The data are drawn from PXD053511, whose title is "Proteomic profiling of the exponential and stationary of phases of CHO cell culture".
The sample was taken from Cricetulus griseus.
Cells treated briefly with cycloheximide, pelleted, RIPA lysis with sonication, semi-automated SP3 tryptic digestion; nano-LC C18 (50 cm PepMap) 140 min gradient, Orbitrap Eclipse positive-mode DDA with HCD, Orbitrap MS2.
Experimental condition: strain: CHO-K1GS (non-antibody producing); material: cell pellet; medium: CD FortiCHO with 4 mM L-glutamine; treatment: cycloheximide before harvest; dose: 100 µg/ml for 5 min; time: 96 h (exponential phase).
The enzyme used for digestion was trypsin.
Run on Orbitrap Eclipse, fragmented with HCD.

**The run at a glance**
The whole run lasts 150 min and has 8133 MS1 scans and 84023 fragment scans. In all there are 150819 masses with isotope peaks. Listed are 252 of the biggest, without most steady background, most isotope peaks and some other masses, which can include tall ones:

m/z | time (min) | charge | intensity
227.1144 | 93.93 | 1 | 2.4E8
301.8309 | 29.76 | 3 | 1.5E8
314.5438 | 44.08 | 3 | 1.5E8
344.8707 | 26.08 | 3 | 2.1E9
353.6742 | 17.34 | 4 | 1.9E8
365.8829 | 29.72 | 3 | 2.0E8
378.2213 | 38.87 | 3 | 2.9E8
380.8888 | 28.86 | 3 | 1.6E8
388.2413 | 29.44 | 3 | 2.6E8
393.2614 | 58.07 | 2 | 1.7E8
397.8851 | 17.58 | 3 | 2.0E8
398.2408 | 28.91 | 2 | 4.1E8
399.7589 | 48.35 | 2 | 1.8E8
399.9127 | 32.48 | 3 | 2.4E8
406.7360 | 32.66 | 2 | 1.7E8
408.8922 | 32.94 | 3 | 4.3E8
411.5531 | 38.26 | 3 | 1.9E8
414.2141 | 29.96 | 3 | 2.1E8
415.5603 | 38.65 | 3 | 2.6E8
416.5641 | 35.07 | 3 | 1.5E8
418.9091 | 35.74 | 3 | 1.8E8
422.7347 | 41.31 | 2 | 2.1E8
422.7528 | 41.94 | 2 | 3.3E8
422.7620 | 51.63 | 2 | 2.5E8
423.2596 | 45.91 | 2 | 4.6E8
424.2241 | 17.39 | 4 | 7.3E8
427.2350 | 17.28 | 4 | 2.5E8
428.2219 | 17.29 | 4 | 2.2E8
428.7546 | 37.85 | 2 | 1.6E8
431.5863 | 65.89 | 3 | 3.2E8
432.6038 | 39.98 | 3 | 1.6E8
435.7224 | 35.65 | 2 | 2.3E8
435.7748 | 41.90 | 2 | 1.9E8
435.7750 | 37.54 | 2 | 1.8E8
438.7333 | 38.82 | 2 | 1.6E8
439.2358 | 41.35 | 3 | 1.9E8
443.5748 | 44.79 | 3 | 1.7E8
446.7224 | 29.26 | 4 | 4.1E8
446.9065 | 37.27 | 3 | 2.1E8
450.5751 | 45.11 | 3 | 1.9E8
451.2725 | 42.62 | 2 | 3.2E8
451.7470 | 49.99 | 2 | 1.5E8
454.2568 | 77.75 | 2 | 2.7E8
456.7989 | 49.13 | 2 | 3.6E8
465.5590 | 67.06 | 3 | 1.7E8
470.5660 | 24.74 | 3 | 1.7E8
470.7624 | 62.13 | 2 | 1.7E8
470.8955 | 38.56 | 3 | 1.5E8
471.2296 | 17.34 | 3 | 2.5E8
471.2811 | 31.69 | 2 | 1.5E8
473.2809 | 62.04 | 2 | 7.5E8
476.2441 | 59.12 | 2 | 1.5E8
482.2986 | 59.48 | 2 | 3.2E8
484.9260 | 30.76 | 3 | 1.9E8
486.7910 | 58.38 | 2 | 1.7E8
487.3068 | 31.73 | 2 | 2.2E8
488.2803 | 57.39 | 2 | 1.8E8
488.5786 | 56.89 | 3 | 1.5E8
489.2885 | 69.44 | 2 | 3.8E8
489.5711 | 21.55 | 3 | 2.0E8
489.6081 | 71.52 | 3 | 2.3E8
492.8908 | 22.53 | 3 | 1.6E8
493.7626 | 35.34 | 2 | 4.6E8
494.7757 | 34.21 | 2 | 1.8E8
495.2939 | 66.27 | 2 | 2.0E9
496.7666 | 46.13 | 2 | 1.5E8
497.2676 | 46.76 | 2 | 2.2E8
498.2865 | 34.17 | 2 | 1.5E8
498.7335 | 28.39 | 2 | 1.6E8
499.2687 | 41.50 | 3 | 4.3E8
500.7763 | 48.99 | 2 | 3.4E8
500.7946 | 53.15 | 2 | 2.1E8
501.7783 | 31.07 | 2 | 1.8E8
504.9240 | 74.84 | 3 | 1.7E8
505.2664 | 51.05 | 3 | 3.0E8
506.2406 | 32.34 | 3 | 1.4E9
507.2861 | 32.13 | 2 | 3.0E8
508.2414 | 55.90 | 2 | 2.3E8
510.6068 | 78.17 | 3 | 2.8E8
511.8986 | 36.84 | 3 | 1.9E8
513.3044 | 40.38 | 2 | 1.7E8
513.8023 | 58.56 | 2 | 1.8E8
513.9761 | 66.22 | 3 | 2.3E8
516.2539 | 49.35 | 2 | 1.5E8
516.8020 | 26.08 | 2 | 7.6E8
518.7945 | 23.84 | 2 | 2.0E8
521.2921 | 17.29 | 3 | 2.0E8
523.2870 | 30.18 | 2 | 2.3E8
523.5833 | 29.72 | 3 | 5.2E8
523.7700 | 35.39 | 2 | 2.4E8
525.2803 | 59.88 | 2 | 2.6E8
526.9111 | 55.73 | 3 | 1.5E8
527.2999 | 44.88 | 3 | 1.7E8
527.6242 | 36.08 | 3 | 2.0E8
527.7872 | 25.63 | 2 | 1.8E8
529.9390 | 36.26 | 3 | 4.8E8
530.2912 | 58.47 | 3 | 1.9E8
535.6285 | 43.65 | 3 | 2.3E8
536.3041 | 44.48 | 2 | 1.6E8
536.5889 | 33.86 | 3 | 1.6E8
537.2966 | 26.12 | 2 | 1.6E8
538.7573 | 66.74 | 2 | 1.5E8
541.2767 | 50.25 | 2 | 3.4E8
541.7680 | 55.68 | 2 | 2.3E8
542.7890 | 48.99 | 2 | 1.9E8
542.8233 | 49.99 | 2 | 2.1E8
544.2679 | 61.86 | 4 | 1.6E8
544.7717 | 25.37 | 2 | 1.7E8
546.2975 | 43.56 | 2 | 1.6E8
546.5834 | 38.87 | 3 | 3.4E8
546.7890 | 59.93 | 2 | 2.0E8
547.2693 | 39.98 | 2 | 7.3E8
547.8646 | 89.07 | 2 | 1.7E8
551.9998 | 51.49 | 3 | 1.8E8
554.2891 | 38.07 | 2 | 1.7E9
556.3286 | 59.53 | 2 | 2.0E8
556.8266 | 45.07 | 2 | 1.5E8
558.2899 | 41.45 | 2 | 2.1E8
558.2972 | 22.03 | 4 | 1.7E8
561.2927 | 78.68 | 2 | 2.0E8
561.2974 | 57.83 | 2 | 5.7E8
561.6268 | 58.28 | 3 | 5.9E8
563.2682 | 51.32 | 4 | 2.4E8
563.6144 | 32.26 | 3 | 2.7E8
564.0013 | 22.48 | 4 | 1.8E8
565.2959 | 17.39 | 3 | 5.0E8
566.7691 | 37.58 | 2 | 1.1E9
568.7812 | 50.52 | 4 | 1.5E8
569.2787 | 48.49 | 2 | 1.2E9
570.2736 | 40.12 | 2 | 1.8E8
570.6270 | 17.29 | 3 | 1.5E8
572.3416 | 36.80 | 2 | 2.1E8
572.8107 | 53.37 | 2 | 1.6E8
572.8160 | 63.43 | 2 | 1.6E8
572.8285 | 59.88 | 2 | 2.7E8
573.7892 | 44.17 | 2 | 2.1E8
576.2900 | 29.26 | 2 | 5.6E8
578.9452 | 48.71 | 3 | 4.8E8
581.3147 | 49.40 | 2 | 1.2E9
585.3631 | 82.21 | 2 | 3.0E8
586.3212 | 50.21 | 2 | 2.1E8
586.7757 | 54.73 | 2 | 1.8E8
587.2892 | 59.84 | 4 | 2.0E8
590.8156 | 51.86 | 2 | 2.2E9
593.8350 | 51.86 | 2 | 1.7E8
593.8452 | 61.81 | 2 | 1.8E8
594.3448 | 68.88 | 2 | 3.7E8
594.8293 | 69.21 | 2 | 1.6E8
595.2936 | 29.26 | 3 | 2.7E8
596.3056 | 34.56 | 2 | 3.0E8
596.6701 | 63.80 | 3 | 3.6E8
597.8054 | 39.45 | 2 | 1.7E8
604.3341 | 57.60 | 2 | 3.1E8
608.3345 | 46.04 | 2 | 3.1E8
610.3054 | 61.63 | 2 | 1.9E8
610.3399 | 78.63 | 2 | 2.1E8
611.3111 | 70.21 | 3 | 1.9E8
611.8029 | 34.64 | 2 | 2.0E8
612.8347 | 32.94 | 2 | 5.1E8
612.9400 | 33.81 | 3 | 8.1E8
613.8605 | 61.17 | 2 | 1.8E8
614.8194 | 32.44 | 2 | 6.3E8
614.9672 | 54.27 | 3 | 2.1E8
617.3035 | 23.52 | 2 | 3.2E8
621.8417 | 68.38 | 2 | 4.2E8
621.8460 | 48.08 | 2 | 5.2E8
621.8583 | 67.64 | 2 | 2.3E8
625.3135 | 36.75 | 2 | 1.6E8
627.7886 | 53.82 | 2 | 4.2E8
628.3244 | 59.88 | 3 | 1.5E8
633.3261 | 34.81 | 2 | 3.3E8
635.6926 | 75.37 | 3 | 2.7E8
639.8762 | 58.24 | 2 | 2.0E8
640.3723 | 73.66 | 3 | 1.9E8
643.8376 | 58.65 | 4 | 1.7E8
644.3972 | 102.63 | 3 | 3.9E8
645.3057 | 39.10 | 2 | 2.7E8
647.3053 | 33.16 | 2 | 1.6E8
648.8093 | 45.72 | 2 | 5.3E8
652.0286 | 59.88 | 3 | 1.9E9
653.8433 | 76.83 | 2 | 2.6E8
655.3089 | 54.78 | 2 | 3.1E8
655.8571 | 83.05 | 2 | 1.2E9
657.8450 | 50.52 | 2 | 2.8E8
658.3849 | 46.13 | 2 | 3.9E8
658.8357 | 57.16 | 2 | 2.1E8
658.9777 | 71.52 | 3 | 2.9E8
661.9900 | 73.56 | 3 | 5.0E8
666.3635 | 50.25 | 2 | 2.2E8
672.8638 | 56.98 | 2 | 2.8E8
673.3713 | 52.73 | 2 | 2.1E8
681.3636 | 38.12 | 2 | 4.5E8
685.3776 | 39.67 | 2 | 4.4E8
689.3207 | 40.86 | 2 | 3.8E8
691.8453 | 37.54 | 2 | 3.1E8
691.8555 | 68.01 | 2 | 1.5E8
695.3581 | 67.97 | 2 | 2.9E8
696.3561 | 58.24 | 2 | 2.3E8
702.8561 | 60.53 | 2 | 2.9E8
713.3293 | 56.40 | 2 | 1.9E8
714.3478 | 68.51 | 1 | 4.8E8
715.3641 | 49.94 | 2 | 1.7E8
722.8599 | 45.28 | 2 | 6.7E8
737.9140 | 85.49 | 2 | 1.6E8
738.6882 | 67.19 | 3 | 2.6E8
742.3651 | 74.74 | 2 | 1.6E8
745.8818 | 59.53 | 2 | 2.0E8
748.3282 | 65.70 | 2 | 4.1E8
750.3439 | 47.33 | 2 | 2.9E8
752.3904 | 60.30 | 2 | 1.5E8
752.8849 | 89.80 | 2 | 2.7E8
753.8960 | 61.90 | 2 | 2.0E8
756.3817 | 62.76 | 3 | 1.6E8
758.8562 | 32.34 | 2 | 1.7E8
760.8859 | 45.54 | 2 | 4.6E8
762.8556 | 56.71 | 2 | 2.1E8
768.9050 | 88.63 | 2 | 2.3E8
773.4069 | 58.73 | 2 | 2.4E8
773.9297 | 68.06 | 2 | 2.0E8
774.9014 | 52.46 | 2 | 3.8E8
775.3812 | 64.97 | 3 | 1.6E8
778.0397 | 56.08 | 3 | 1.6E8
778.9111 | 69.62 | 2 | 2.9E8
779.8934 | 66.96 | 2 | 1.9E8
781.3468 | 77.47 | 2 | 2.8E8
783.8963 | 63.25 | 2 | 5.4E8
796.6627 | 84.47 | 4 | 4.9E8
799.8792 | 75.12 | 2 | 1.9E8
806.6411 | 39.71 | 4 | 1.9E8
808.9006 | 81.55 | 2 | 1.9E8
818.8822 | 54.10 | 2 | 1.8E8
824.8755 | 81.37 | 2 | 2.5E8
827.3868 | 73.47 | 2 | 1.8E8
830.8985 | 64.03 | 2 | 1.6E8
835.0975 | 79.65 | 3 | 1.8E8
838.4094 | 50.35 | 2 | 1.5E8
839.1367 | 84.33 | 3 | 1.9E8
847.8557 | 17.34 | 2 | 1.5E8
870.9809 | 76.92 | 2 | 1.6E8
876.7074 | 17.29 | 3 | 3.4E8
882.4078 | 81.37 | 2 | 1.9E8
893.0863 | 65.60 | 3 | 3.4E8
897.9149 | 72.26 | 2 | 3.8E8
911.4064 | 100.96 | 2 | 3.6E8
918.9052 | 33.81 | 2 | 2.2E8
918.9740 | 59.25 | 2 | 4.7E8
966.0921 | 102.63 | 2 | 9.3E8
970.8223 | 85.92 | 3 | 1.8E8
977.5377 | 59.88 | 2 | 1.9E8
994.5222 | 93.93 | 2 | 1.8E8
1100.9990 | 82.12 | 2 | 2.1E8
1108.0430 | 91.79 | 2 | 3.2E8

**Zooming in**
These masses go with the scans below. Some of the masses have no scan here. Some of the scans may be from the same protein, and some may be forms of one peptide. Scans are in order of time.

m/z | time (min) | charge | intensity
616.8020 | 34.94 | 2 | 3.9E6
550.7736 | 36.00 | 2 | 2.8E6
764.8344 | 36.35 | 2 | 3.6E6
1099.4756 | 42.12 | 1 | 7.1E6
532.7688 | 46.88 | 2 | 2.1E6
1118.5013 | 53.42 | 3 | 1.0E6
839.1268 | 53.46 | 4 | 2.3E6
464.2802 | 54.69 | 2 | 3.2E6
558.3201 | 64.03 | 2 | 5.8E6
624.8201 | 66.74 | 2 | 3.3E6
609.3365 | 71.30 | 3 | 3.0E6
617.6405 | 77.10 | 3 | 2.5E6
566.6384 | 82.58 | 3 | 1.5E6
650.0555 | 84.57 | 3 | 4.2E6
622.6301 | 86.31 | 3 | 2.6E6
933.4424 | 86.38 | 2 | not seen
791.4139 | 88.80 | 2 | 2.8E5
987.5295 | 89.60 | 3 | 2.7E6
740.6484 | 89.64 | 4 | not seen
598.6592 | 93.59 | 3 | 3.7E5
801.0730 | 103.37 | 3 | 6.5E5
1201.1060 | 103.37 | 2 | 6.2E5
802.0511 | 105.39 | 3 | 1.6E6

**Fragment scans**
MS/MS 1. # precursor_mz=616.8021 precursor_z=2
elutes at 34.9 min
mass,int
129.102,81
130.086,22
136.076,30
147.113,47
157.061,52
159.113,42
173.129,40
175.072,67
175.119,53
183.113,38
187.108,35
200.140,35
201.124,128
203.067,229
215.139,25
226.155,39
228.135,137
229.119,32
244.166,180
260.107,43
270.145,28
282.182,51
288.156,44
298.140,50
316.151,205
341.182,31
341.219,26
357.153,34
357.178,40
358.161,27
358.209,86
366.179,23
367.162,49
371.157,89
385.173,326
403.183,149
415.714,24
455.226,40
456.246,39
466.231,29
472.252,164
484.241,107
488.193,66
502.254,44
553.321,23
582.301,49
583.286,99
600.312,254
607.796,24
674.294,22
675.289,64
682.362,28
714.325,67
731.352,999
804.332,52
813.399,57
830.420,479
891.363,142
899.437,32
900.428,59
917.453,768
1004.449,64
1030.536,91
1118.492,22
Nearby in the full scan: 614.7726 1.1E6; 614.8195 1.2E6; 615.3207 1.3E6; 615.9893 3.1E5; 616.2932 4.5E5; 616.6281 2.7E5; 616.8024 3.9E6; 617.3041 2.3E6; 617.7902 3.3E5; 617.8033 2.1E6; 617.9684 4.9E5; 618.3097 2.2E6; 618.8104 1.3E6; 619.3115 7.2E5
Suggested sequence: SDLSVMQNNPK
Reliability: 99%
Not ruled out: none
Source protein: U3 small nucleolar RNA-associated protein 14-like A (I79_004966, G3H3X5)
Ions assigned: [(731.352, "y6"), (917.453, "y8"), (830.420, "y7"), (385.173, "b4-H2O"), (600.312, "y5"), (203.067, "b2"), (316.151, "b3"), (244.166, "y2"), (472.252, "y4"), (403.183, "b4"), (201.124, "int. LS"), (484.241, "b5-H2O"), (583.286, "y5-NH3"), (1030.536, "y9"), (358.209, "y3"), (129.102, "y1-H2O"), (714.325, "y6-NH3"), (175.072, "a2"), (488.193, "int. MQNN"), (900.428, "y8-NH3"), (813.399, "y7-NH3"), (298.140, "b3-H2O"), (147.113, "y1"), (288.156, "a3"), (502.254, "b5"), (260.107, "int. MQ"), (159.113, "int. SV-CO"), (173.129, "int. LS-CO"), (455.226, "y4-NH3"), (226.155, "y2-H2O"), (183.113, "int. LS-H2O"), (187.108, "int. SV"), (357.153, "int. QNN"), (229.119, "int. DL"), (899.437, "y8-H2O"), (341.182, "y3-NH3"), (415.714, "y7++"), (607.796, "prec-H2O++"), (366.179, "y6++"), (130.086, "y1-NH3")]

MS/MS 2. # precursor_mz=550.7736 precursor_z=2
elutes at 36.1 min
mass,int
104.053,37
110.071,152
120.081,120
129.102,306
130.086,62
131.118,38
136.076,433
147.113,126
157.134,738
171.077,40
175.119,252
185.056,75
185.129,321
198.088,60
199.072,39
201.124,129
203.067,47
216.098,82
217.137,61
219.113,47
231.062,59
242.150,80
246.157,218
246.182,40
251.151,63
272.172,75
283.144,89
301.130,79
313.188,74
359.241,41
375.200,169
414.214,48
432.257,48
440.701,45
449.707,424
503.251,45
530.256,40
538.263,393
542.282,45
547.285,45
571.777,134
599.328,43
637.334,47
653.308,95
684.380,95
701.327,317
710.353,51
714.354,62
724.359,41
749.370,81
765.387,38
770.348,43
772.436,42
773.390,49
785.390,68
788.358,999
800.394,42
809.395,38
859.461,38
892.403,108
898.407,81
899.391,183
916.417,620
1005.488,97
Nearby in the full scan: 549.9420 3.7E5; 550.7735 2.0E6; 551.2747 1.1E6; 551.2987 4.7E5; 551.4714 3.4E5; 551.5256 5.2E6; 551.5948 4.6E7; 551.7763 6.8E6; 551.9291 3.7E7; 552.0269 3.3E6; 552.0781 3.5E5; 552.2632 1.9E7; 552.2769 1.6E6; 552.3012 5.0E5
Suggested sequence: ALQSYYEAR
Reliability: 99%
Not ruled out: none
Source protein: U3 small nucleolar RNA-associated protein 14-like A (I79_004966, G3H3X5)
Ions assigned: [(788.358, "y6"), (157.134, "a2"), (916.417, "y7"), (136.076, "Y immonium"), (449.707, "y7-H2O++"), (538.263, "y4"), (185.129, "b2"), (701.327, "y5"), (175.119, "y1"), (246.157, "y2"), (899.391, "y7-NH3"), (375.200, "y3"), (216.098, "int. QS"), (898.407, "y7-H2O"), (242.150, "int. LQ"), (313.188, "b3"), (198.088, "int. QS-H2O"), (770.348, "y6-H2O")]
Probable second peptide in the scan: EHILGASGVADAQQPR [z=3] - y2 272.172, y5 599.328, y6 714.354, b8 765.387, y7 785.390

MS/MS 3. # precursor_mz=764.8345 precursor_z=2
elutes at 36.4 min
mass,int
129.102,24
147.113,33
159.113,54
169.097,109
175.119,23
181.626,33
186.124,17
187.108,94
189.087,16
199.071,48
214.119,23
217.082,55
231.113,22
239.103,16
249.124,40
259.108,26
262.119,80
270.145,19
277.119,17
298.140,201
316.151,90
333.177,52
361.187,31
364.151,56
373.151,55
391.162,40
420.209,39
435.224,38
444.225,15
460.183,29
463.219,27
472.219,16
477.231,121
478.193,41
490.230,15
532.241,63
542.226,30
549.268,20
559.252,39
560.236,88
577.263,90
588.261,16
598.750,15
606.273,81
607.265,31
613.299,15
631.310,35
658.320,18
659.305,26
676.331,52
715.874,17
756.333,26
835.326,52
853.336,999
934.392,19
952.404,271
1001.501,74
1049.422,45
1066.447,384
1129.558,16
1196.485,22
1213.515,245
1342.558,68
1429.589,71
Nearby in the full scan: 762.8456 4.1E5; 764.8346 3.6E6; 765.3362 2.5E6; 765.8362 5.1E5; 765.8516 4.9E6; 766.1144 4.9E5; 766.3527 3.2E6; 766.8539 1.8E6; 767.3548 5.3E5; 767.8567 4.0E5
Suggested sequence: VSEFNVSC[Carbamidomethyl]EGSGEK
Reliability: 99%
Not ruled out: none
Source protein: U3 small nucleolar RNA-associated protein 14-like A (I79_004966, G3H3X5)
Ions assigned: [(853.336, "y8"), (1066.447, "y10"), (952.404, "y9"), (1213.515, "y11"), (298.140, "b3-H2O"), (477.231, "y5"), (169.097, "b2-H2O"), (187.108, "b2"), (316.151, "b3"), (577.263, "b5"), (560.236, "b5-NH3"), (606.273, "y6"), (262.119, "int. FN"), (1429.589, "y13"), (1342.558, "y12"), (364.151, "int. SEF"), (217.082, "int. SE"), (373.151, "int. EFN-H2O"), (159.113, "a2"), (333.177, "y3"), (835.326, "y8-H2O"), (676.331, "b6"), (199.071, "int. SE-H2O"), (1049.422, "y10-NH3"), (478.193, "int. SEFN"), (391.162, "int. EFN"), (249.124, "int. EF-CO"), (559.252, "b5-H2O"), (420.209, "y4"), (435.224, "a4"), (147.113, "y1"), (361.187, "int. FNV"), (607.265, "y11++"), (463.219, "b4"), (259.108, "int. EF-H2O"), (659.305, "b6-NH3"), (129.102, "y1-H2O"), (214.119, "int. NV"), (1196.485, "b11"), (549.268, "a5"), (934.392, "y9-H2O"), (658.320, "b6-H2O"), (186.124, "int. NV-CO"), (277.119, "int. EF"), (588.261, "y6-H2O"), (189.087, "int. SE-CO"), (598.750, "y11-NH3++"), (490.230, "int. EFNV")]

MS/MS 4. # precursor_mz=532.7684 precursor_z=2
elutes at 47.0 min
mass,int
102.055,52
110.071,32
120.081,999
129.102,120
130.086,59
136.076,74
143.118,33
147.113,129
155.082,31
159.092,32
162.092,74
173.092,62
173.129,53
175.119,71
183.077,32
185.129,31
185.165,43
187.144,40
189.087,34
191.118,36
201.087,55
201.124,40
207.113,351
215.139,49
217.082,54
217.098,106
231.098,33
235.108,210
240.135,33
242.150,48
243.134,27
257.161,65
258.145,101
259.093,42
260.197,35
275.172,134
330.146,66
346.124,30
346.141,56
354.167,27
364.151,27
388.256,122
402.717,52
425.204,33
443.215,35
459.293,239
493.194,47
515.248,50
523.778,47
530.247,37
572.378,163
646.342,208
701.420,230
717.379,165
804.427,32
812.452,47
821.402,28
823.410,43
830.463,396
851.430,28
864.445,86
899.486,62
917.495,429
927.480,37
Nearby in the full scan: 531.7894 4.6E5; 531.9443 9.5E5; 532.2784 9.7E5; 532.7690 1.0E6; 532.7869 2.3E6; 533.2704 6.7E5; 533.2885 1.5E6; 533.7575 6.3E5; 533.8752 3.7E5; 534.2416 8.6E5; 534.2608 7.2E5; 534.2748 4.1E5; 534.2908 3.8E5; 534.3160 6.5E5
Suggested sequence: EAFAGDDVIK
Reliability: 99%
Not ruled out: none
Source protein: U3 small nucleolar RNA-associated protein 14-like A (I79_004966, G3H3X5)
Ions assigned: [(120.081, "F immonium"), (646.342, "y6"), (717.379, "y7"), (147.113, "y1"), (129.102, "y1-H2O"), (864.445, "y8"), (330.146, "b3-H2O"), (173.092, "a2"), (130.086, "y1-NH3"), (201.087, "b2"), (102.055, "a1"), (443.215, "int. DDVI"), (260.197, "y2"), (183.077, "b2-H2O")]
Probable second peptide in the scan: FSEEIALQK [z=2] - b2 235.108, y2 275.172, b3 364.151, y3 388.256, y4 459.293, b4 493.194, y5 572.378, y6 701.420, y7 830.463, y8 917.495

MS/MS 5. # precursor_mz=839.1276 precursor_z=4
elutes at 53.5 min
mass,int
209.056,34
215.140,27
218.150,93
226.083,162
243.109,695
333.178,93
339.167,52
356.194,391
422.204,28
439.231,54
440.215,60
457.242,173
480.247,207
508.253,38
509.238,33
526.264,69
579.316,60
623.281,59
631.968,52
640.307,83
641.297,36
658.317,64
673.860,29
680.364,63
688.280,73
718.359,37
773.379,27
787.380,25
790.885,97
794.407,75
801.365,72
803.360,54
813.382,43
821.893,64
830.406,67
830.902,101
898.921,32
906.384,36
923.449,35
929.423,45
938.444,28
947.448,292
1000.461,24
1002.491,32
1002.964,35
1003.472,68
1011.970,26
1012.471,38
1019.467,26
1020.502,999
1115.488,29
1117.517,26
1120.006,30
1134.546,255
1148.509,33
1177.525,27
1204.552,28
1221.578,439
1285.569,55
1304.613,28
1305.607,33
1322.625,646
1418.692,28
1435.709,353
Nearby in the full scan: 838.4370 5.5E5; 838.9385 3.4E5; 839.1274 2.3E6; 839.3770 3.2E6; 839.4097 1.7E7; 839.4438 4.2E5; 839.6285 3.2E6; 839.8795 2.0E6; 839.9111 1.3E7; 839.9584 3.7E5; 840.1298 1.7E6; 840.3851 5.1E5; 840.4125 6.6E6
Suggested sequence: DAKEDEIQADSEEPSEPVVHEISENEGNEK
Reliability: 90%
Not ruled out: none
Source protein: U3 small nucleolar RNA-associated protein 14-like A (I79_004966, G3H3X5)
Ions assigned: [(947.448, "y17++"), (790.885, "y14++"), (688.280, "b6"), (801.365, "b7"), (1003.472, "y18-H2O++ isotope"), (1285.569, "y11"), (631.968, "y17+++"), (929.423, "b8"), (1012.471, "y18++ isotope"), (906.384, "y8"), (1002.964, "y18-H2O++"), (1148.509, "y10"), (898.921, "y16++"), (1120.006, "y20++"), (1115.488, "b10"), (938.444, "y17-H2O++"), (1177.525, "y21++"), (1011.970, "y18++"), (1019.467, "y9"), (1000.461, "b9")]

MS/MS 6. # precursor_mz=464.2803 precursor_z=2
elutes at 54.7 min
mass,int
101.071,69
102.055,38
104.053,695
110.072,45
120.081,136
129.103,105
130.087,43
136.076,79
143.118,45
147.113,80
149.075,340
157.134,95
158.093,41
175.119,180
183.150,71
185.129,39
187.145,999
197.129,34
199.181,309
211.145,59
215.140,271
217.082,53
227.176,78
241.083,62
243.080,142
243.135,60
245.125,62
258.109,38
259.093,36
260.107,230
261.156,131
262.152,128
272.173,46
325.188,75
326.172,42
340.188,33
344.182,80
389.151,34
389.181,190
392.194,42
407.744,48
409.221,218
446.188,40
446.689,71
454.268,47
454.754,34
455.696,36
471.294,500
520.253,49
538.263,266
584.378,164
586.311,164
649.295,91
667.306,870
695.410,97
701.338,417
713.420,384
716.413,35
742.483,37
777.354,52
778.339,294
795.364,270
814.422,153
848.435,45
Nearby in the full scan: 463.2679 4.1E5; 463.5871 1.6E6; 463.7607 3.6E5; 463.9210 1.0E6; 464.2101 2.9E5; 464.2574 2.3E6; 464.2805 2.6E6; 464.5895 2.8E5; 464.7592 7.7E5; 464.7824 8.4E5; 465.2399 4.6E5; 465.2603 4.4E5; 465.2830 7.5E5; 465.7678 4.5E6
Suggested sequence: TLELPLNK
Reliability: 99%
Not ruled out: none
Source protein: U3 small nucleolar RNA-associated protein 14-like A (I79_004966, G3H3X5)
Ions assigned: [(187.145, "a2"), (471.294, "y4"), (713.420, "y6"), (215.140, "b2"), (584.378, "y5"), (261.156, "y2"), (129.103, "y1-H2O"), (695.410, "y6-H2O"), (344.182, "b3"), (147.113, "y1"), (325.188, "int. PLN"), (454.268, "y4-NH3"), (130.087, "y1-NH3"), (326.172, "b3-H2O"), (102.055, "E immonium"), (197.129, "b2-H2O"), (340.188, "int. ELP")]

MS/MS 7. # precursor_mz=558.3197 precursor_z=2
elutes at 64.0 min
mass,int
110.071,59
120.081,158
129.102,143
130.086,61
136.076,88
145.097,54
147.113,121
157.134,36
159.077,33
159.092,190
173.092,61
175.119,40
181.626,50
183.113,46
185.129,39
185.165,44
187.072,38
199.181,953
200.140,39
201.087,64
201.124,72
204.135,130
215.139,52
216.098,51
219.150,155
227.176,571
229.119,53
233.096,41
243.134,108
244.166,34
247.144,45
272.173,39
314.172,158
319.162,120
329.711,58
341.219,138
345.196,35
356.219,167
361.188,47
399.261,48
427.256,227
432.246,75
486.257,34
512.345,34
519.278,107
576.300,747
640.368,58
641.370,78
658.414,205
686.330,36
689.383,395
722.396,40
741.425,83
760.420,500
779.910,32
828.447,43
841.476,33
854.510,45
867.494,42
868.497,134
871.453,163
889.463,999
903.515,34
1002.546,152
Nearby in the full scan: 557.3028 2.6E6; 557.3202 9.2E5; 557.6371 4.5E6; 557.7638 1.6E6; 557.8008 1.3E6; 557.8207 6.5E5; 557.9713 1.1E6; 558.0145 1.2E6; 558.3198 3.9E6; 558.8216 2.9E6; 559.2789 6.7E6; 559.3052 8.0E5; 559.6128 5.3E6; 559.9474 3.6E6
Suggested sequence: LLEAIGSLDGK
Reliability: 99%
Not ruled out: none
Source protein: U3 small nucleolar RNA-associated protein 14-like A (I79_004966, G3H3X5)
Ions assigned: [(889.463, "y9"), (199.181, "a2"), (576.300, "y6"), (227.176, "b2"), (760.420, "y8"), (689.383, "y7"), (427.256, "b4"), (356.219, "b3"), (871.453, "y9-H2O"), (314.172, "int. LEA"), (1002.546, "y10"), (129.102, "y1-H2O"), (204.135, "y2"), (147.113, "y1"), (319.162, "y3"), (243.134, "int. LE"), (519.278, "y5"), (432.246, "y4"), (201.124, "int. SL"), (201.087, "int. EA"), (130.086, "y1-NH3"), (173.092, "int. EA-CO"), (229.119, "int. LD"), (215.139, "int. LE-CO"), (399.261, "a4"), (183.113, "int. SL-H2O"), (185.129, "int. AI"), (157.134, "int. AI-CO"), (345.196, "y7++")]
Probable second peptide in the scan: FVNLGIEPPK [z=2] - y2 244.166, b2 247.144, y3 341.219, b3 361.188, y6 640.368, y8 867.494

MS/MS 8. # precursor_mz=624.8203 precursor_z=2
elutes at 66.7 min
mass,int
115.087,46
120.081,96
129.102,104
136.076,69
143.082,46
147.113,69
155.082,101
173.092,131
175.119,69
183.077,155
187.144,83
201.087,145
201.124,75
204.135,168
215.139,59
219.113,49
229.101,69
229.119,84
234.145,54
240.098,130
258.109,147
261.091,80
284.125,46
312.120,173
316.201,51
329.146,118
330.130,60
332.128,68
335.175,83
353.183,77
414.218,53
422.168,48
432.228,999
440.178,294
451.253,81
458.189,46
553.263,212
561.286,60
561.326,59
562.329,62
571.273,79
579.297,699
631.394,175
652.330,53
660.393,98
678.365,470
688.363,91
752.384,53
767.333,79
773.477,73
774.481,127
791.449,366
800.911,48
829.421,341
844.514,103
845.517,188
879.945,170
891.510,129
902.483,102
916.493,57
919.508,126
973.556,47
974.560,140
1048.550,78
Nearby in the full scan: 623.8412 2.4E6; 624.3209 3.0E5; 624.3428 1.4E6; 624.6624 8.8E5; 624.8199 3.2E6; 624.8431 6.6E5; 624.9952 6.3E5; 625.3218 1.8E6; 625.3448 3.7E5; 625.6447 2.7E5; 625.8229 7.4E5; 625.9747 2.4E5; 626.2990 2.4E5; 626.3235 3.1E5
Suggested sequence: EAEQLVFPMGK
Reliability: 99%
Not ruled out: none
Source protein: U3 small nucleolar RNA-associated protein 14-like A (I79_004966, G3H3X5)
Ions assigned: [(432.228, "y4"), (579.297, "y5"), (678.365, "y6"), (791.449, "y7"), (440.178, "b4-H2O"), (553.263, "b5-H2O"), (312.120, "b3-H2O"), (204.135, "y2"), (183.077, "b2-H2O"), (258.109, "int. EQ"), (201.087, "b2"), (173.092, "a2"), (240.098, "int. EQ-H2O"), (919.508, "y8"), (329.146, "int. AEQ"), (129.102, "y1-H2O"), (902.483, "y8-NH3"), (120.081, "F immonium"), (335.175, "y3"), (571.273, "b5"), (1048.550, "y9"), (147.113, "y1"), (229.101, "int. PM"), (330.130, "b3"), (414.218, "y4-H2O"), (652.330, "b6-H2O"), (458.189, "b4")]

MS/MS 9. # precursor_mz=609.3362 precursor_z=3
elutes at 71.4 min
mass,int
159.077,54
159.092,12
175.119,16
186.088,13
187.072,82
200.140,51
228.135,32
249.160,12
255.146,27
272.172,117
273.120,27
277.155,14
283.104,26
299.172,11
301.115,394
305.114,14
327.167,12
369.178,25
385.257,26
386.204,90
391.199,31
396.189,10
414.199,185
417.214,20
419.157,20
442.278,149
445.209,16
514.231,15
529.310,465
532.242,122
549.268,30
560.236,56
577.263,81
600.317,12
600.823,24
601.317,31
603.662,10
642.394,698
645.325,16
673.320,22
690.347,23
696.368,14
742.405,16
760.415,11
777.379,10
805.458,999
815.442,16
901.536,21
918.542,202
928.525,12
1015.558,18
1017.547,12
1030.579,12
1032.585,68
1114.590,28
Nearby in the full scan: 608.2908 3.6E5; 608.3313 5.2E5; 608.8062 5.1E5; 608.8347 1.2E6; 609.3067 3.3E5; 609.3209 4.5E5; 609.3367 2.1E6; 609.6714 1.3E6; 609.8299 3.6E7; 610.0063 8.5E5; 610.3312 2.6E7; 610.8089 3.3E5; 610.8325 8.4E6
Suggested sequence: KVDPNAALEELEKIEK
Reliability: 60%
Not ruled out: something unlisted (40%)
Source protein: U3 small nucleolar RNA-associated protein 14-like A (I79_004966, G3H3X5), if the peptide is right
Ions assigned: [(742.405, "y13++"), (696.368, "b7"), (1017.547, "y8"), (603.662, "prec-NH3+++")]
Probable second peptide in the scan: DANLYISGLPR [z=2] - y1 175.119, b2 187.072, y2 272.172, b3 301.115, y3 385.257, b4 414.199, y4 442.278, y5 529.310, b5 577.263, y6 642.394, b6 690.347, b7 777.379, y7 805.458, y8 918.542, y9 1032.585

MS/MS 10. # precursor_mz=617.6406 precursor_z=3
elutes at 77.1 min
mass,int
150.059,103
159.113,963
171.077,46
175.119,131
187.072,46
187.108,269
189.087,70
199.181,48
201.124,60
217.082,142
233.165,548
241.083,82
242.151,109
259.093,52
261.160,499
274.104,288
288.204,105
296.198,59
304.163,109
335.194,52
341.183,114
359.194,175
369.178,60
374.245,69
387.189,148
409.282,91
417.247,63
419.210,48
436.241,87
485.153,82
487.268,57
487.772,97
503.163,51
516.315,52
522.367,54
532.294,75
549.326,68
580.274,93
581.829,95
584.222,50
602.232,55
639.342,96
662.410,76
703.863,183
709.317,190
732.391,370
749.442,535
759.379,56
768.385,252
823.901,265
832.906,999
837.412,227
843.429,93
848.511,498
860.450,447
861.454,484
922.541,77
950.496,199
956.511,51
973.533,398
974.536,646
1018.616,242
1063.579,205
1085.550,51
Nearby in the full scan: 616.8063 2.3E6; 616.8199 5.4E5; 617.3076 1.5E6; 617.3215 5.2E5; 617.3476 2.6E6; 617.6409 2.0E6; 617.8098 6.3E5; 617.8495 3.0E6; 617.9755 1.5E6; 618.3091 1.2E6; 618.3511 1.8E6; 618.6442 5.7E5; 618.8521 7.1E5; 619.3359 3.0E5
Suggested sequence: SVEEEDVLLKEFEER
Reliability: 99%
Not ruled out: none
Source protein: U3 small nucleolar RNA-associated protein 14-like A (I79_004966, G3H3X5)
Ions assigned: [(832.906, "y13++"), (159.113, "a2"), (187.108, "b2"), (823.901, "y13-H2O++"), (768.385, "y12++"), (837.412, "y6"), (1063.579, "y8"), (950.496, "y7"), (709.317, "y5"), (703.863, "y11++"), (175.119, "y1"), (304.163, "y2"), (639.342, "y10++"), (581.829, "y9++"), (580.274, "y4"), (532.294, "y8++"), (759.379, "y12-H2O++"), (503.163, "int. EEED"), (419.210, "y6++")]
Probable second peptide in the scan: FLLQDTVELR [z=2] - b2 261.160, y2 288.204, b3 374.245, y3 417.247, y4 516.315, y6 732.391, y7 860.450, y8 973.533

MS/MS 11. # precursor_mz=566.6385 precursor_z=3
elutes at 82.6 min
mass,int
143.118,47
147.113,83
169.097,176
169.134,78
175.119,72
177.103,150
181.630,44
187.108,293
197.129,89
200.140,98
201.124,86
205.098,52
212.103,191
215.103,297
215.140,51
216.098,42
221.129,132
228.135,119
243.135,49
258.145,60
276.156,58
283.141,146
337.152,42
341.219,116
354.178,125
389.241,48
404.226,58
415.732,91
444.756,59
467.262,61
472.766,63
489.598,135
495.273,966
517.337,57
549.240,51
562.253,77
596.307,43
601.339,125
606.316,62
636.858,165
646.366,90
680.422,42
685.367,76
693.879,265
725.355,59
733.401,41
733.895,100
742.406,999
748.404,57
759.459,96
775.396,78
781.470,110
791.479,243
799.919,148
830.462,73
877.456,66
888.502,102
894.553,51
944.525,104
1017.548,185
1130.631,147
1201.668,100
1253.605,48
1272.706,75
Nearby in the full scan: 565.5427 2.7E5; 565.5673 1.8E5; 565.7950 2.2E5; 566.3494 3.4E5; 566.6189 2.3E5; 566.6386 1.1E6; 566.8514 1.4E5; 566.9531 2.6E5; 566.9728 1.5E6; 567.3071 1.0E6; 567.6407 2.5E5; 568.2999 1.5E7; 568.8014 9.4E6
Suggested sequence: VDPNAALEELEKIEK
Reliability: 99%
Not ruled out: none
Source protein: U3 small nucleolar RNA-associated protein 14-like A (I79_004966, G3H3X5)
Ions assigned: [(742.406, "y13++"), (495.273, "y13+++"), (215.103, "b2"), (187.108, "a2"), (693.879, "y12++"), (212.103, "int. PN"), (1017.548, "y8"), (636.858, "y11++"), (799.919, "y14++"), (1130.631, "y9"), (283.141, "int. PNA"), (354.178, "int. PNAA"), (601.339, "y10++"), (888.502, "y7"), (733.895, "y13-NH3++"), (1201.668, "y10"), (759.459, "y6"), (147.113, "y1"), (685.367, "y12-NH3++"), (1272.706, "y11"), (467.262, "int. PNAAL"), (258.145, "y2-H2O"), (444.756, "y7++"), (276.156, "y2"), (517.337, "y4"), (215.140, "int. LE-CO"), (243.135, "int. LE"), (389.241, "y3"), (596.307, "int. PNAALE"), (733.401, "y13-H2O++")]

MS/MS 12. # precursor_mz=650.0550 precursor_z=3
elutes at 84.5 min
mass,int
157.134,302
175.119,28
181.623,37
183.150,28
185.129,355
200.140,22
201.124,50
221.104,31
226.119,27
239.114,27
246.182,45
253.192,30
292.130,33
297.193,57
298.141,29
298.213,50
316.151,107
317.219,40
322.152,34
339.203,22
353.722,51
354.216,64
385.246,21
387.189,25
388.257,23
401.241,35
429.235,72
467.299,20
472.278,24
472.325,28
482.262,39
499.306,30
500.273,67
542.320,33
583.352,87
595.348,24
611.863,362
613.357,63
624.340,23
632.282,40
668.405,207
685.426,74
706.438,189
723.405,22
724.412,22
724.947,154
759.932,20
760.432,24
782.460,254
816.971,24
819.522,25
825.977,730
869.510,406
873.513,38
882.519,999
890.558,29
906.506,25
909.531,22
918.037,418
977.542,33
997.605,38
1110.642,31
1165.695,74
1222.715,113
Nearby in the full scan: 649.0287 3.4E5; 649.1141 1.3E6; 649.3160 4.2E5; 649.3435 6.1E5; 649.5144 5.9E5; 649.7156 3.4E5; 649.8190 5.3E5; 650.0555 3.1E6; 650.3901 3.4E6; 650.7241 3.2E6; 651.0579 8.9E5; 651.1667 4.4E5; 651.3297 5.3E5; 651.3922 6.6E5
Suggested sequence: LALSDLLGPAKPSPSLAAVK
Reliability: 99%
Not ruled out: none
Source protein: U3 small nucleolar RNA-associated protein 14-like A (I79_004966, G3H3X5)
Ions assigned: [(882.519, "y18++"), (825.977, "y17++"), (918.037, "y19++"), (869.510, "y9"), (611.863, "y13++"), (185.129, "b2"), (157.134, "a2"), (782.460, "y16++"), (668.405, "y14++"), (724.947, "y15++"), (1222.715, "y13"), (316.151, "int. LSD"), (583.352, "y12++"), (1165.695, "y12"), (685.426, "y7"), (429.235, "int. LSDL"), (500.273, "b5"), (354.216, "int. GPAK"), (613.357, "b6"), (297.193, "int. PAK"), (298.213, "b3"), (201.124, "int. LS"), (246.182, "y2"), (317.219, "y3"), (482.262, "b5-H2O"), (873.513, "y18-H2O++"), (997.605, "y10"), (499.306, "y10++"), (298.141, "int. LSD-H2O"), (226.119, "int. GPA"), (387.189, "int. ALSD"), (595.348, "b6-H2O"), (816.971, "y17-H2O++"), (472.278, "a5"), (388.257, "y4"), (339.203, "int. LGPA"), (724.412, "b15++"), (909.531, "y19-NH3++"), (200.140, "int. AK"), (385.246, "b4")]

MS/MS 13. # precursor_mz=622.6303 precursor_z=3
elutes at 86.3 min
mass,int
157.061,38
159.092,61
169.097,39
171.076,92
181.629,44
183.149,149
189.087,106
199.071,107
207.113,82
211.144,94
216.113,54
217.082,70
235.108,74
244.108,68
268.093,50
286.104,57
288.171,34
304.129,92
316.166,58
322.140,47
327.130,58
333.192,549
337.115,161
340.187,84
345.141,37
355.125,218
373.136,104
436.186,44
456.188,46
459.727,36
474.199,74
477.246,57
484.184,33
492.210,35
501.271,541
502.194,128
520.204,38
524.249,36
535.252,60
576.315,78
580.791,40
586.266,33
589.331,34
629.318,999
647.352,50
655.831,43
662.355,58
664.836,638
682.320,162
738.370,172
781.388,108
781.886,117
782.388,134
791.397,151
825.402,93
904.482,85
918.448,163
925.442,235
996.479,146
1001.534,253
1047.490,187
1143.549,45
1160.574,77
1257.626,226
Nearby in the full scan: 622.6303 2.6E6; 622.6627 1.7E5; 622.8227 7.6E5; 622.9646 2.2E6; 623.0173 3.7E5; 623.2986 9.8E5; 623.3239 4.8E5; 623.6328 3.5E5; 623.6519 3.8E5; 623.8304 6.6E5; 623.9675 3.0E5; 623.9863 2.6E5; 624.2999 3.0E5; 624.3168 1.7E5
Suggested sequence: ESSSFAPIEHVFSDWK
Reliability: 99%
Not ruled out: none
Source protein: U3 small nucleolar RNA-associated protein 14-like A (I79_004966, G3H3X5)
Ions assigned: [(629.318, "y10++"), (664.836, "y11++"), (333.192, "y2"), (1257.626, "y10"), (1047.490, "y8"), (738.370, "y12++"), (918.448, "y7"), (682.320, "y5"), (183.149, "int. PI-CO"), (782.388, "y13++ isotope"), (781.886, "y13++"), (781.388, "y6"), (199.071, "b2-H2O"), (189.087, "a2"), (373.136, "b4-H2O"), (211.144, "int. PI"), (825.402, "y14++"), (304.129, "int. SSF-H2O"), (340.187, "int. PIE"), (207.113, "int. SF-CO"), (576.315, "int. PIEHV"), (1160.574, "y9"), (235.108, "int. SF"), (217.082, "b2"), (159.092, "W immonium"), (535.252, "y4"), (316.166, "y2-NH3"), (286.104, "b3-H2O"), (477.246, "int. PIEH"), (322.140, "int. SSF"), (1143.549, "y9-NH3"), (655.831, "y11-H2O++"), (580.791, "y9++"), (169.097, "int. AP"), (520.204, "b5-H2O"), (459.727, "y7++"), (524.249, "y8++")]
Probable second peptide in the scan: GWPLELLC[Carbamidomethyl]EK [z=2] - b2 244.108, y3 436.186, y5 662.355, y6 791.397, y7 904.482, y8 1001.534

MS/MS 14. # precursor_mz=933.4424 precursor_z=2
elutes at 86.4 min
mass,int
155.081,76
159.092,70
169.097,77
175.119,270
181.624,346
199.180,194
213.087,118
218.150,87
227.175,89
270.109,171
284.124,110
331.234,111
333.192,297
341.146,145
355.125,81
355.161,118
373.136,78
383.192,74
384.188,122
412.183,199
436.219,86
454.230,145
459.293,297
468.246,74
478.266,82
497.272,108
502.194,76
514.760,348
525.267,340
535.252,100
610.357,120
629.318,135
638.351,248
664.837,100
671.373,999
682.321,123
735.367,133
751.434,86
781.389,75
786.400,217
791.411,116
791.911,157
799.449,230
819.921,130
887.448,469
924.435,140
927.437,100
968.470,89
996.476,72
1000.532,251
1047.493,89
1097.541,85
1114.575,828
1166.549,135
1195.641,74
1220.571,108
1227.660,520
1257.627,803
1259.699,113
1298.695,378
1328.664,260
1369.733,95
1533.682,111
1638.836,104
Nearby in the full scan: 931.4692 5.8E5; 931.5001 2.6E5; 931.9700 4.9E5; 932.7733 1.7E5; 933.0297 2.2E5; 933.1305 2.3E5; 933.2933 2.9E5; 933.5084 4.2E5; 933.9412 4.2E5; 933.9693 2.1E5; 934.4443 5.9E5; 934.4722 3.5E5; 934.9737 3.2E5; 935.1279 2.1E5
Same neutral mass as scan 13, at another charge and at about the same time. Recurring here: scan 13's y2, y4, y5, y6, y8, y10, y10++ and y11++.
Suggested sequence: ESSSFAPIEHVFSDWK
Reliability: 90%
Not ruled out: none
Source protein: U3 small nucleolar RNA-associated protein 14-like A (I79_004966, G3H3X5)
Ions assigned: [(1257.627, "y10"), (333.192, "y2"), (1328.664, "y11"), (924.435, "prec-H2O++"), (1166.549, "b11-H2O"), (629.318, "y10++"), (682.321, "y5"), (1533.682, "b14"), (535.252, "y4"), (664.837, "y11++"), (1047.493, "y8"), (373.136, "b4-H2O"), (781.389, "y6"), (159.092, "W immonium")]
Probable second peptide in the scan: LLGPDAAINLTDPDGALAK [z=2] - y2 218.150, b2 227.175, y3 331.234, y5 459.293, b7 638.351, y7 671.373, b8 751.434, y8 786.400, y9 887.448, y10 1000.532, y11 1114.575, y12 1227.660, y13 1298.695, y14 1369.733, y17 1638.836

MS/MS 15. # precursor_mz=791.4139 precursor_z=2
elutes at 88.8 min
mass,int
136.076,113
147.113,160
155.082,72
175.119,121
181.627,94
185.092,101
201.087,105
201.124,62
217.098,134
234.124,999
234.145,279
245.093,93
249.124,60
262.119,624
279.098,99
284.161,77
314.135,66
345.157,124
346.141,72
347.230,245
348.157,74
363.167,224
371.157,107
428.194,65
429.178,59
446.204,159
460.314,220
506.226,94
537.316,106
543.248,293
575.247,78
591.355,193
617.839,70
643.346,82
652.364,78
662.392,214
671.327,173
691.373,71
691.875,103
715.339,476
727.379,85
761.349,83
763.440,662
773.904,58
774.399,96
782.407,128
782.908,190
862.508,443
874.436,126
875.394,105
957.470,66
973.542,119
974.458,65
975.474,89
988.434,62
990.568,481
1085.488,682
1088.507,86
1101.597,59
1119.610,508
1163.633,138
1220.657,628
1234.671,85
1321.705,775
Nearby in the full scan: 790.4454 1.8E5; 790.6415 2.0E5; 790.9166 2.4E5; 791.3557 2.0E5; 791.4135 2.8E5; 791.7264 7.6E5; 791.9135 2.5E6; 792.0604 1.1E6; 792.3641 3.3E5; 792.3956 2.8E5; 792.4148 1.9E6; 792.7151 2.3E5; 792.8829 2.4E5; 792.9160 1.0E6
Relative to scan 4, this peptide measures about 517.29 Da heavier. Recurring here: that scan's b2 and y1. Shifted by that mass: scan 4's y6 to 1163.633 (y10 here), y7 to 1234.671 (y11 here).
Suggested sequence: EAFAGDDVIKEFLK
Reliability: 90%
Not ruled out: none
Source protein: U3 small nucleolar RNA-associated protein 14-like A (I79_004966, G3H3X5)
Ions assigned: [(782.908, "prec-H2O++ isotope"), (147.113, "y1"), (1163.633, "y10"), (782.407, "prec-H2O++"), (201.087, "b2"), (691.875, "y12++ isotope"), (1234.671, "y11"), (348.157, "b3"), (691.373, "y12++"), (617.839, "y11++")]
Probable second peptide in the scan: NFTTEQVTAMLLSK [z=2] - y2 234.145, b2 262.119, y3 347.230, b3 363.167, y4 460.314, y5 591.355, y6 662.392, y7 763.440, y8 862.508, y9 990.568, y10 1119.610, y11 1220.657, y12 1321.705

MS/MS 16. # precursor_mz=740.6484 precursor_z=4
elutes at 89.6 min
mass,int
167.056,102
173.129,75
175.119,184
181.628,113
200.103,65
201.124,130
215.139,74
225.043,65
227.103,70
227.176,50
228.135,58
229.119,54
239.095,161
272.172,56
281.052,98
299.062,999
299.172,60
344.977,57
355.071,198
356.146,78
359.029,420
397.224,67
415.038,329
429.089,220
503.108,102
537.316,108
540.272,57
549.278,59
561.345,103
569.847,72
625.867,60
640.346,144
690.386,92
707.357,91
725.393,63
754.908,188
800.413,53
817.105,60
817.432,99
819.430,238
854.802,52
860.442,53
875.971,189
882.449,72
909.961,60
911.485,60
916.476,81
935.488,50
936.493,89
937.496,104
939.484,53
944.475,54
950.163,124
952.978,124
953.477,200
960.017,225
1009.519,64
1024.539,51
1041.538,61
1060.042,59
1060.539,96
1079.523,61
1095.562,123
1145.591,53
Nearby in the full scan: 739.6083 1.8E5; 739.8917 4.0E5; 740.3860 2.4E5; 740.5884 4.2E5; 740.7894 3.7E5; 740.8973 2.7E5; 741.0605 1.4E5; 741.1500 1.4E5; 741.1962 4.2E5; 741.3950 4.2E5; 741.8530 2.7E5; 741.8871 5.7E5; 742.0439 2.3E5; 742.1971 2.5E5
Suggested sequence: TVLLVQEEEPALEEEEPLLLQRPER
Reliability: 90%
Not ruled out: none
Source protein: U3 small nucleolar RNA-associated protein 14-like A (I79_004966, G3H3X5)
Ions assigned: [(819.430, "y13++"), (960.017, "y16++"), (875.971, "y14++"), (754.908, "y12++"), (175.119, "y1"), (640.346, "y16+++"), (201.124, "b2"), (561.345, "y9++"), (690.386, "y11++"), (356.146, "int. EEP"), (173.129, "a2"), (1041.538, "b9"), (625.867, "y10++"), (911.485, "y15++"), (1024.539, "y17++")]

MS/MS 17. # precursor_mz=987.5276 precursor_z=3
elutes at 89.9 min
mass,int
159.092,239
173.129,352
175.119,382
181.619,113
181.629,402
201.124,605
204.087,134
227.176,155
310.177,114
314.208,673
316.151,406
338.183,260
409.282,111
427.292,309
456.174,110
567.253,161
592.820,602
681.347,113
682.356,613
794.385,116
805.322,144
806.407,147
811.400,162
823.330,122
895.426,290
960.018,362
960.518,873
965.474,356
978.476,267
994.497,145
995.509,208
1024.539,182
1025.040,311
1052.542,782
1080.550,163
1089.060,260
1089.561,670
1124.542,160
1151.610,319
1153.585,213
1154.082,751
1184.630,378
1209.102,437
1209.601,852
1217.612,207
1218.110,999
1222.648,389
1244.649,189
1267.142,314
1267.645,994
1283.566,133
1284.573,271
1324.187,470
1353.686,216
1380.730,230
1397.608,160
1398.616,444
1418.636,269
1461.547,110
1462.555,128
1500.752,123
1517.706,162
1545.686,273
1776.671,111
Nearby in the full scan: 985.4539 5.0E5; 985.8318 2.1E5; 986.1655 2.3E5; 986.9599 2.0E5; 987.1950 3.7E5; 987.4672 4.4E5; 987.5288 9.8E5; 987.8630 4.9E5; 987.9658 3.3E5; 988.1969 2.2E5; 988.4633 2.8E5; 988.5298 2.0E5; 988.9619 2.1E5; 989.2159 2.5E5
Relative to scan 16, this peptide measures about 1.00 Da heavier. Shared peaks include that scan's b2, y1, y16++ and y17++.
Suggested sequence: TVLLVQ[Deamidated]EEEPALEEEEPLLLQRPER
Reliability: 55%
Not ruled out: TVLLVQEEEPALEEEEPLLLQRPER as its M+1 isotope (30%); something unlisted (15%)
The extra dalton could be deamidation or an isotope peak.
Source protein: U3 small nucleolar RNA-associated protein 14-like A (I79_004966, G3H3X5)
Ions assigned, taking the likeliest candidate: [(1218.110, "y20++"), (1267.645, "y21++"), (1209.601, "y20-NH3++"), (314.208, "b3"), (201.124, "b2"), (1324.187, "y22++"), (1209.102, "y20-H2O++"), (175.119, "y1"), (960.018, "y16++"), (173.129, "a2"), (1025.040, "y17++ isotope"), (427.292, "b4"), (1089.060, "y18++"), (1380.730, "y23++"), (1153.585, "y19++"), (1024.539, "y17++"), (1080.550, "y18-NH3++"), (409.282, "b4-H2O")]

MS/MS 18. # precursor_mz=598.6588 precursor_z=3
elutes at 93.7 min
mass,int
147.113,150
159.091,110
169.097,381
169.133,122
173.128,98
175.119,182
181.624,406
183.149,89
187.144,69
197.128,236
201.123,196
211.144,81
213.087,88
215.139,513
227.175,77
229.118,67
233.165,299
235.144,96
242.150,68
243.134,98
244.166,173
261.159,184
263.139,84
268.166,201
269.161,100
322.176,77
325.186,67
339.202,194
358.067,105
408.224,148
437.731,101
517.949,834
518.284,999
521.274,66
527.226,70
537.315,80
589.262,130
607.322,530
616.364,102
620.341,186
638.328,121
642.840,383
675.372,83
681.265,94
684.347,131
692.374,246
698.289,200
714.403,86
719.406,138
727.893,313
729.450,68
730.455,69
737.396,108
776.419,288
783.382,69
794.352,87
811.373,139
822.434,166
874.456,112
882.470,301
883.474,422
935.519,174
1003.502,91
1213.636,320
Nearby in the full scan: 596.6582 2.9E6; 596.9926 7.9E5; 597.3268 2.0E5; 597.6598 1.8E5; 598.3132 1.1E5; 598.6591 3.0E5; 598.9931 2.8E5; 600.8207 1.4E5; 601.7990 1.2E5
Suggested sequence: ELPAVAPLEHVFTGWK
Reliability: 99%
Not ruled out: none
Source protein: a variant or close relative of U3 small nucleolar RNA-associated protein 14-like A (I79_004966, G3H3X5)
Ions assigned: [(518.284, "y14+++ isotope"), (517.949, "y14+++"), (607.322, "y10++"), (215.139, "a2"), (642.840, "y11++"), (1213.636, "y10"), (727.893, "y13++"), (776.419, "y14++"), (692.374, "y12++"), (268.166, "int. PAV"), (339.202, "int. PAVA"), (147.113, "y1"), (638.328, "y5"), (874.456, "y7"), (159.091, "W immonium"), (737.396, "y6"), (437.731, "y7++"), (243.134, "b2"), (1003.502, "y8"), (322.176, "b3-H2O"), (242.150, "int. AVA")]

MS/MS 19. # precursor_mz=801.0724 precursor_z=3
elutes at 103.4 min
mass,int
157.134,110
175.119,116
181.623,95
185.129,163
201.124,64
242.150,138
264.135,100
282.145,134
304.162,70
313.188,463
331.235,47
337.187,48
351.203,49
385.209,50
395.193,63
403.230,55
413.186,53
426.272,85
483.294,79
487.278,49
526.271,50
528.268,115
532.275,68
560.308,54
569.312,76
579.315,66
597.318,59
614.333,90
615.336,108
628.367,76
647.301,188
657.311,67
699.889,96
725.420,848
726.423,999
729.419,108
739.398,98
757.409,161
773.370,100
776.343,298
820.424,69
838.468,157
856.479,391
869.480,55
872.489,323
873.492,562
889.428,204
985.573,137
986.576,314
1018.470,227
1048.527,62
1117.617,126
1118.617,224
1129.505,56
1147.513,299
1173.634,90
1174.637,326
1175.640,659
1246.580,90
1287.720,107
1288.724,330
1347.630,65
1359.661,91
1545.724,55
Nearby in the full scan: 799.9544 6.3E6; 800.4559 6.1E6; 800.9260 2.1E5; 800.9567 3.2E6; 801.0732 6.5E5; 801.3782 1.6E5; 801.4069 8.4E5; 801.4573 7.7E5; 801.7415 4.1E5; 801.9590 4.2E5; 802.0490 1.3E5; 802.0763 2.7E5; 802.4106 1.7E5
Suggested sequence: TPSVTSLAVPTTVEELEDEVER
Reliability: 99%
Not ruled out: none
Source protein: U3 small nucleolar RNA-associated protein 14-like A (I79_004966, G3H3X5)
Ions assigned: [(856.479, "b9"), (1147.513, "y9"), (776.343, "y6"), (1018.470, "y8"), (889.428, "y7"), (647.301, "y5"), (757.409, "b8"), (838.468, "b9-H2O"), (175.119, "y1"), (528.268, "int. PTTVE"), (729.419, "a8"), (773.370, "y13++"), (739.398, "b8-H2O"), (1246.580, "y10"), (304.162, "y2"), (532.275, "y4"), (657.311, "int. PTTVEE"), (1347.630, "y11"), (1129.505, "y9-H2O"), (1545.724, "y13"), (403.230, "y3"), (385.209, "b4")]
Probable second peptide in the scan: ALQLGMLFPPAEALK [z=2] - b2 185.129, b3 313.188, y3 331.235, b4 426.272, b5 483.294, b6 614.333, y6 628.367, y7 725.420, y8 872.489, y9 985.573, y11 1173.634

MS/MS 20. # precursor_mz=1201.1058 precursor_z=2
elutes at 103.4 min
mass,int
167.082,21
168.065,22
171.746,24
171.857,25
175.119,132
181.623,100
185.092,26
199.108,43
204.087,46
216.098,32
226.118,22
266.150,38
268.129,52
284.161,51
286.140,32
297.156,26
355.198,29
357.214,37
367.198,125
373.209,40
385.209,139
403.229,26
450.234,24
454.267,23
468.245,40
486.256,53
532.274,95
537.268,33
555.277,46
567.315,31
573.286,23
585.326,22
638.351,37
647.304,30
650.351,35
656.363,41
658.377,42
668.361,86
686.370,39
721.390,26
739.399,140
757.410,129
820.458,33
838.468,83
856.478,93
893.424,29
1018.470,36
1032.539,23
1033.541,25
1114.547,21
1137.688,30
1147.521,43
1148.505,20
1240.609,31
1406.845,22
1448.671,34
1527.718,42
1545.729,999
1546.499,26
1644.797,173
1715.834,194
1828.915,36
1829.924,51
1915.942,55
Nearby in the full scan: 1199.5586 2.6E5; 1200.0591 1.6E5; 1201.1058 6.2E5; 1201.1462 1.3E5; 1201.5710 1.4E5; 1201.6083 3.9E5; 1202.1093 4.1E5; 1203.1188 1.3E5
Same neutral mass as scan 19, at another charge and at about the same time. The peaks in common include scan 19's b9, y1, y3, y4, y5, y8, y9 and y13.
Suggested sequence: TPSVTSLAVPTTVEELEDEVER
Reliability: 99%
Not ruled out: none
Source protein: U3 small nucleolar RNA-associated protein 14-like A (I79_004966, G3H3X5)
Ions assigned: [(1545.729, "y13"), (1715.834, "y15"), (1644.797, "y14"), (739.399, "b8-H2O"), (385.209, "b4"), (175.119, "y1"), (757.410, "b8"), (367.198, "b4-H2O"), (532.274, "y4"), (856.478, "b9"), (668.361, "b7-H2O"), (838.468, "b9-H2O"), (1915.942, "y17"), (486.256, "b5"), (268.129, "b3-H2O"), (284.161, "int. PSV"), (1829.924, "y16 isotope"), (555.277, "b6-H2O"), (199.108, "b2"), (1147.521, "y9"), (658.377, "a7"), (1527.718, "y13-H2O"), (373.209, "int. TSLA"), (468.245, "b5-H2O"), (686.370, "b7"), (266.150, "int. PSV-H2O"), (357.214, "a4"), (1018.470, "y8"), (1828.915, "y16"), (1448.671, "y12"), (286.140, "b3"), (647.304, "y5"), (185.092, "int. PS"), (403.229, "y3"), (573.286, "b6"), (585.326, "int. PSVTSL"), (167.082, "int. PS-H2O")]

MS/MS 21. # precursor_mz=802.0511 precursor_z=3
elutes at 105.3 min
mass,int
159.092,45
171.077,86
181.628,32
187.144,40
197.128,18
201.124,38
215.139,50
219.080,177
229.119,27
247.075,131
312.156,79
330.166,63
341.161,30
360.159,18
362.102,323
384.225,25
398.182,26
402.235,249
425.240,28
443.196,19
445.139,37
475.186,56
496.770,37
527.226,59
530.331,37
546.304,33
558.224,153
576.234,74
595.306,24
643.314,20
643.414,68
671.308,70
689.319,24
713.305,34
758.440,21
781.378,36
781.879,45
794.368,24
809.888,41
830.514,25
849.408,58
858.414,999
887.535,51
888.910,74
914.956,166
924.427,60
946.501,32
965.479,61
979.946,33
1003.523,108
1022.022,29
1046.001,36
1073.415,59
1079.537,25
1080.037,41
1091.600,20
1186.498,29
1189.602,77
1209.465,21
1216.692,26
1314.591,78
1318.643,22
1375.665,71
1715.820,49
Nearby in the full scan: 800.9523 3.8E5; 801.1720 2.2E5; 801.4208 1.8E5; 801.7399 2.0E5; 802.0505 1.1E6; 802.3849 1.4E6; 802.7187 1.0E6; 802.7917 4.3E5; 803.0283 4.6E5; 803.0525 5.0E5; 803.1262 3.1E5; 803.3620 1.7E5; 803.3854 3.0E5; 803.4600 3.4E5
Suggested sequence: DMDLTLPGWGEWGGMDLKPSAK
Reliability: 99%
Not ruled out: none
Source protein: U3 small nucleolar RNA-associated protein 14-like A (I79_004966, G3H3X5)
Ions assigned: [(858.414, "y16++"), (362.102, "b3"), (402.235, "y4"), (219.080, "a2"), (914.956, "y17++"), (558.224, "b5-H2O"), (247.075, "b2"), (1003.523, "y10"), (312.156, "int. DLT-H2O"), (1189.602, "y11"), (576.234, "b5"), (1375.665, "y13"), (671.308, "b6-H2O"), (643.414, "y6"), (330.166, "int. DLT"), (965.479, "y18++"), (527.226, "int. PGWGE"), (849.408, "y16-H2O++"), (475.186, "b4"), (215.139, "int. LT"), (1715.820, "y16"), (781.879, "y14++ isotope"), (159.092, "W immonium"), (809.888, "y15++"), (1080.037, "y20++ isotope"), (187.144, "int. LT-CO"), (201.124, "y2-NH3"), (530.331, "y5"), (781.378, "y14++"), (713.305, "int. PGWGEW"), (946.501, "y9"), (341.161, "int. PGW"), (1022.022, "y19++"), (229.119, "int. DL"), (398.182, "int. PGWG"), (1079.537, "y20++"), (384.225, "y4-H2O"), (595.306, "y11++"), (689.319, "b6"), (1318.643, "y12"), (758.440, "y7"), (360.159, "int. MDL")]
Probable second peptide in the scan: VPFIHVGNQVVSELGPIVQFVK [z=3] - b2 197.128, y7 830.514, y8 887.535, b10 1091.600, y11 1216.692

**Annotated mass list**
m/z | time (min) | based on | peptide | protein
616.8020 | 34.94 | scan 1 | SDLSVMQNNPK | U3 small nucleolar RNA-associated protein 14-like A (G3H3X5)
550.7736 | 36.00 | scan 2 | ALQSYYEAR | U3 small nucleolar RNA-associated protein 14-like A (G3H3X5)
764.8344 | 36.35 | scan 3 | VSEFNVSC[Carbamidomethyl]EGSGEK | U3 small nucleolar RNA-associated protein 14-like A (G3H3X5)
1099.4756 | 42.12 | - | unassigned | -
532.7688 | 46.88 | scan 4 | EAFAGDDVIK | U3 small nucleolar RNA-associated protein 14-like A (G3H3X5)
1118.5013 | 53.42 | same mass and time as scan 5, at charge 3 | DAKEDEIQADSEEPSEPVVHEISENEGNEK | U3 small nucleolar RNA-associated protein 14-like A (G3H3X5)
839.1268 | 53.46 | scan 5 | DAKEDEIQADSEEPSEPVVHEISENEGNEK | U3 small nucleolar RNA-associated protein 14-like A (G3H3X5)
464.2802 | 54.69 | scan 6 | TLELPLNK | U3 small nucleolar RNA-associated protein 14-like A (G3H3X5)
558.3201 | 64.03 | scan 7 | LLEAIGSLDGK | U3 small nucleolar RNA-associated protein 14-like A (G3H3X5)
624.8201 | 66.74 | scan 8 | EAEQLVFPMGK | U3 small nucleolar RNA-associated protein 14-like A (G3H3X5)
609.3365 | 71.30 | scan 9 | KVDPNAALEELEKIEK (uncertain) | U3 small nucleolar RNA-associated protein 14-like A (G3H3X5), if the peptide is right
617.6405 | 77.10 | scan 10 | SVEEEDVLLKEFEER | U3 small nucleolar RNA-associated protein 14-like A (G3H3X5)
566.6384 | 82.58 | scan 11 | VDPNAALEELEKIEK | U3 small nucleolar RNA-associated protein 14-like A (G3H3X5)
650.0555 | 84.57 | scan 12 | LALSDLLGPAKPSPSLAAVK | U3 small nucleolar RNA-associated protein 14-like A (G3H3X5)
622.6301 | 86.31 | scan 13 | ESSSFAPIEHVFSDWK | U3 small nucleolar RNA-associated protein 14-like A (G3H3X5)
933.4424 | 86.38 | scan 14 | ESSSFAPIEHVFSDWK | U3 small nucleolar RNA-associated protein 14-like A (G3H3X5)
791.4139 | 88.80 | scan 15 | EAFAGDDVIKEFLK | U3 small nucleolar RNA-associated protein 14-like A (G3H3X5)
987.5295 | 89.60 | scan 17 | TVLLVQ[Deamidated]EEEPALEEEEPLLLQRPER (uncertain) | U3 small nucleolar RNA-associated protein 14-like A (G3H3X5)
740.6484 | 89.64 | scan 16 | TVLLVQEEEPALEEEEPLLLQRPER | U3 small nucleolar RNA-associated protein 14-like A (G3H3X5)
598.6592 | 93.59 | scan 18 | ELPAVAPLEHVFTGWK | a variant or close relative of U3 small nucleolar RNA-associated protein 14-like A (G3H3X5)
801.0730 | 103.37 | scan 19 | TPSVTSLAVPTTVEELEDEVER | U3 small nucleolar RNA-associated protein 14-like A (G3H3X5)
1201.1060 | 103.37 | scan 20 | TPSVTSLAVPTTVEELEDEVER | U3 small nucleolar RNA-associated protein 14-like A (G3H3X5)
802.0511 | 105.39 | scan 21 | DMDLTLPGWGEWGGMDLKPSAK | U3 small nucleolar RNA-associated protein 14-like A (G3H3X5)

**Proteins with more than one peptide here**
- Scans 1, 2, 3, 4, 5, 6, 7, 8, 10, 11, 12, 13, 14, 15, 16, 17, 18, 19, 20 and 21: 17 peptides of U3 small nucleolar RNA-associated protein 14-like A (I79_004966, G3H3X5) or of its close relatives. Scan 9 may belong here too.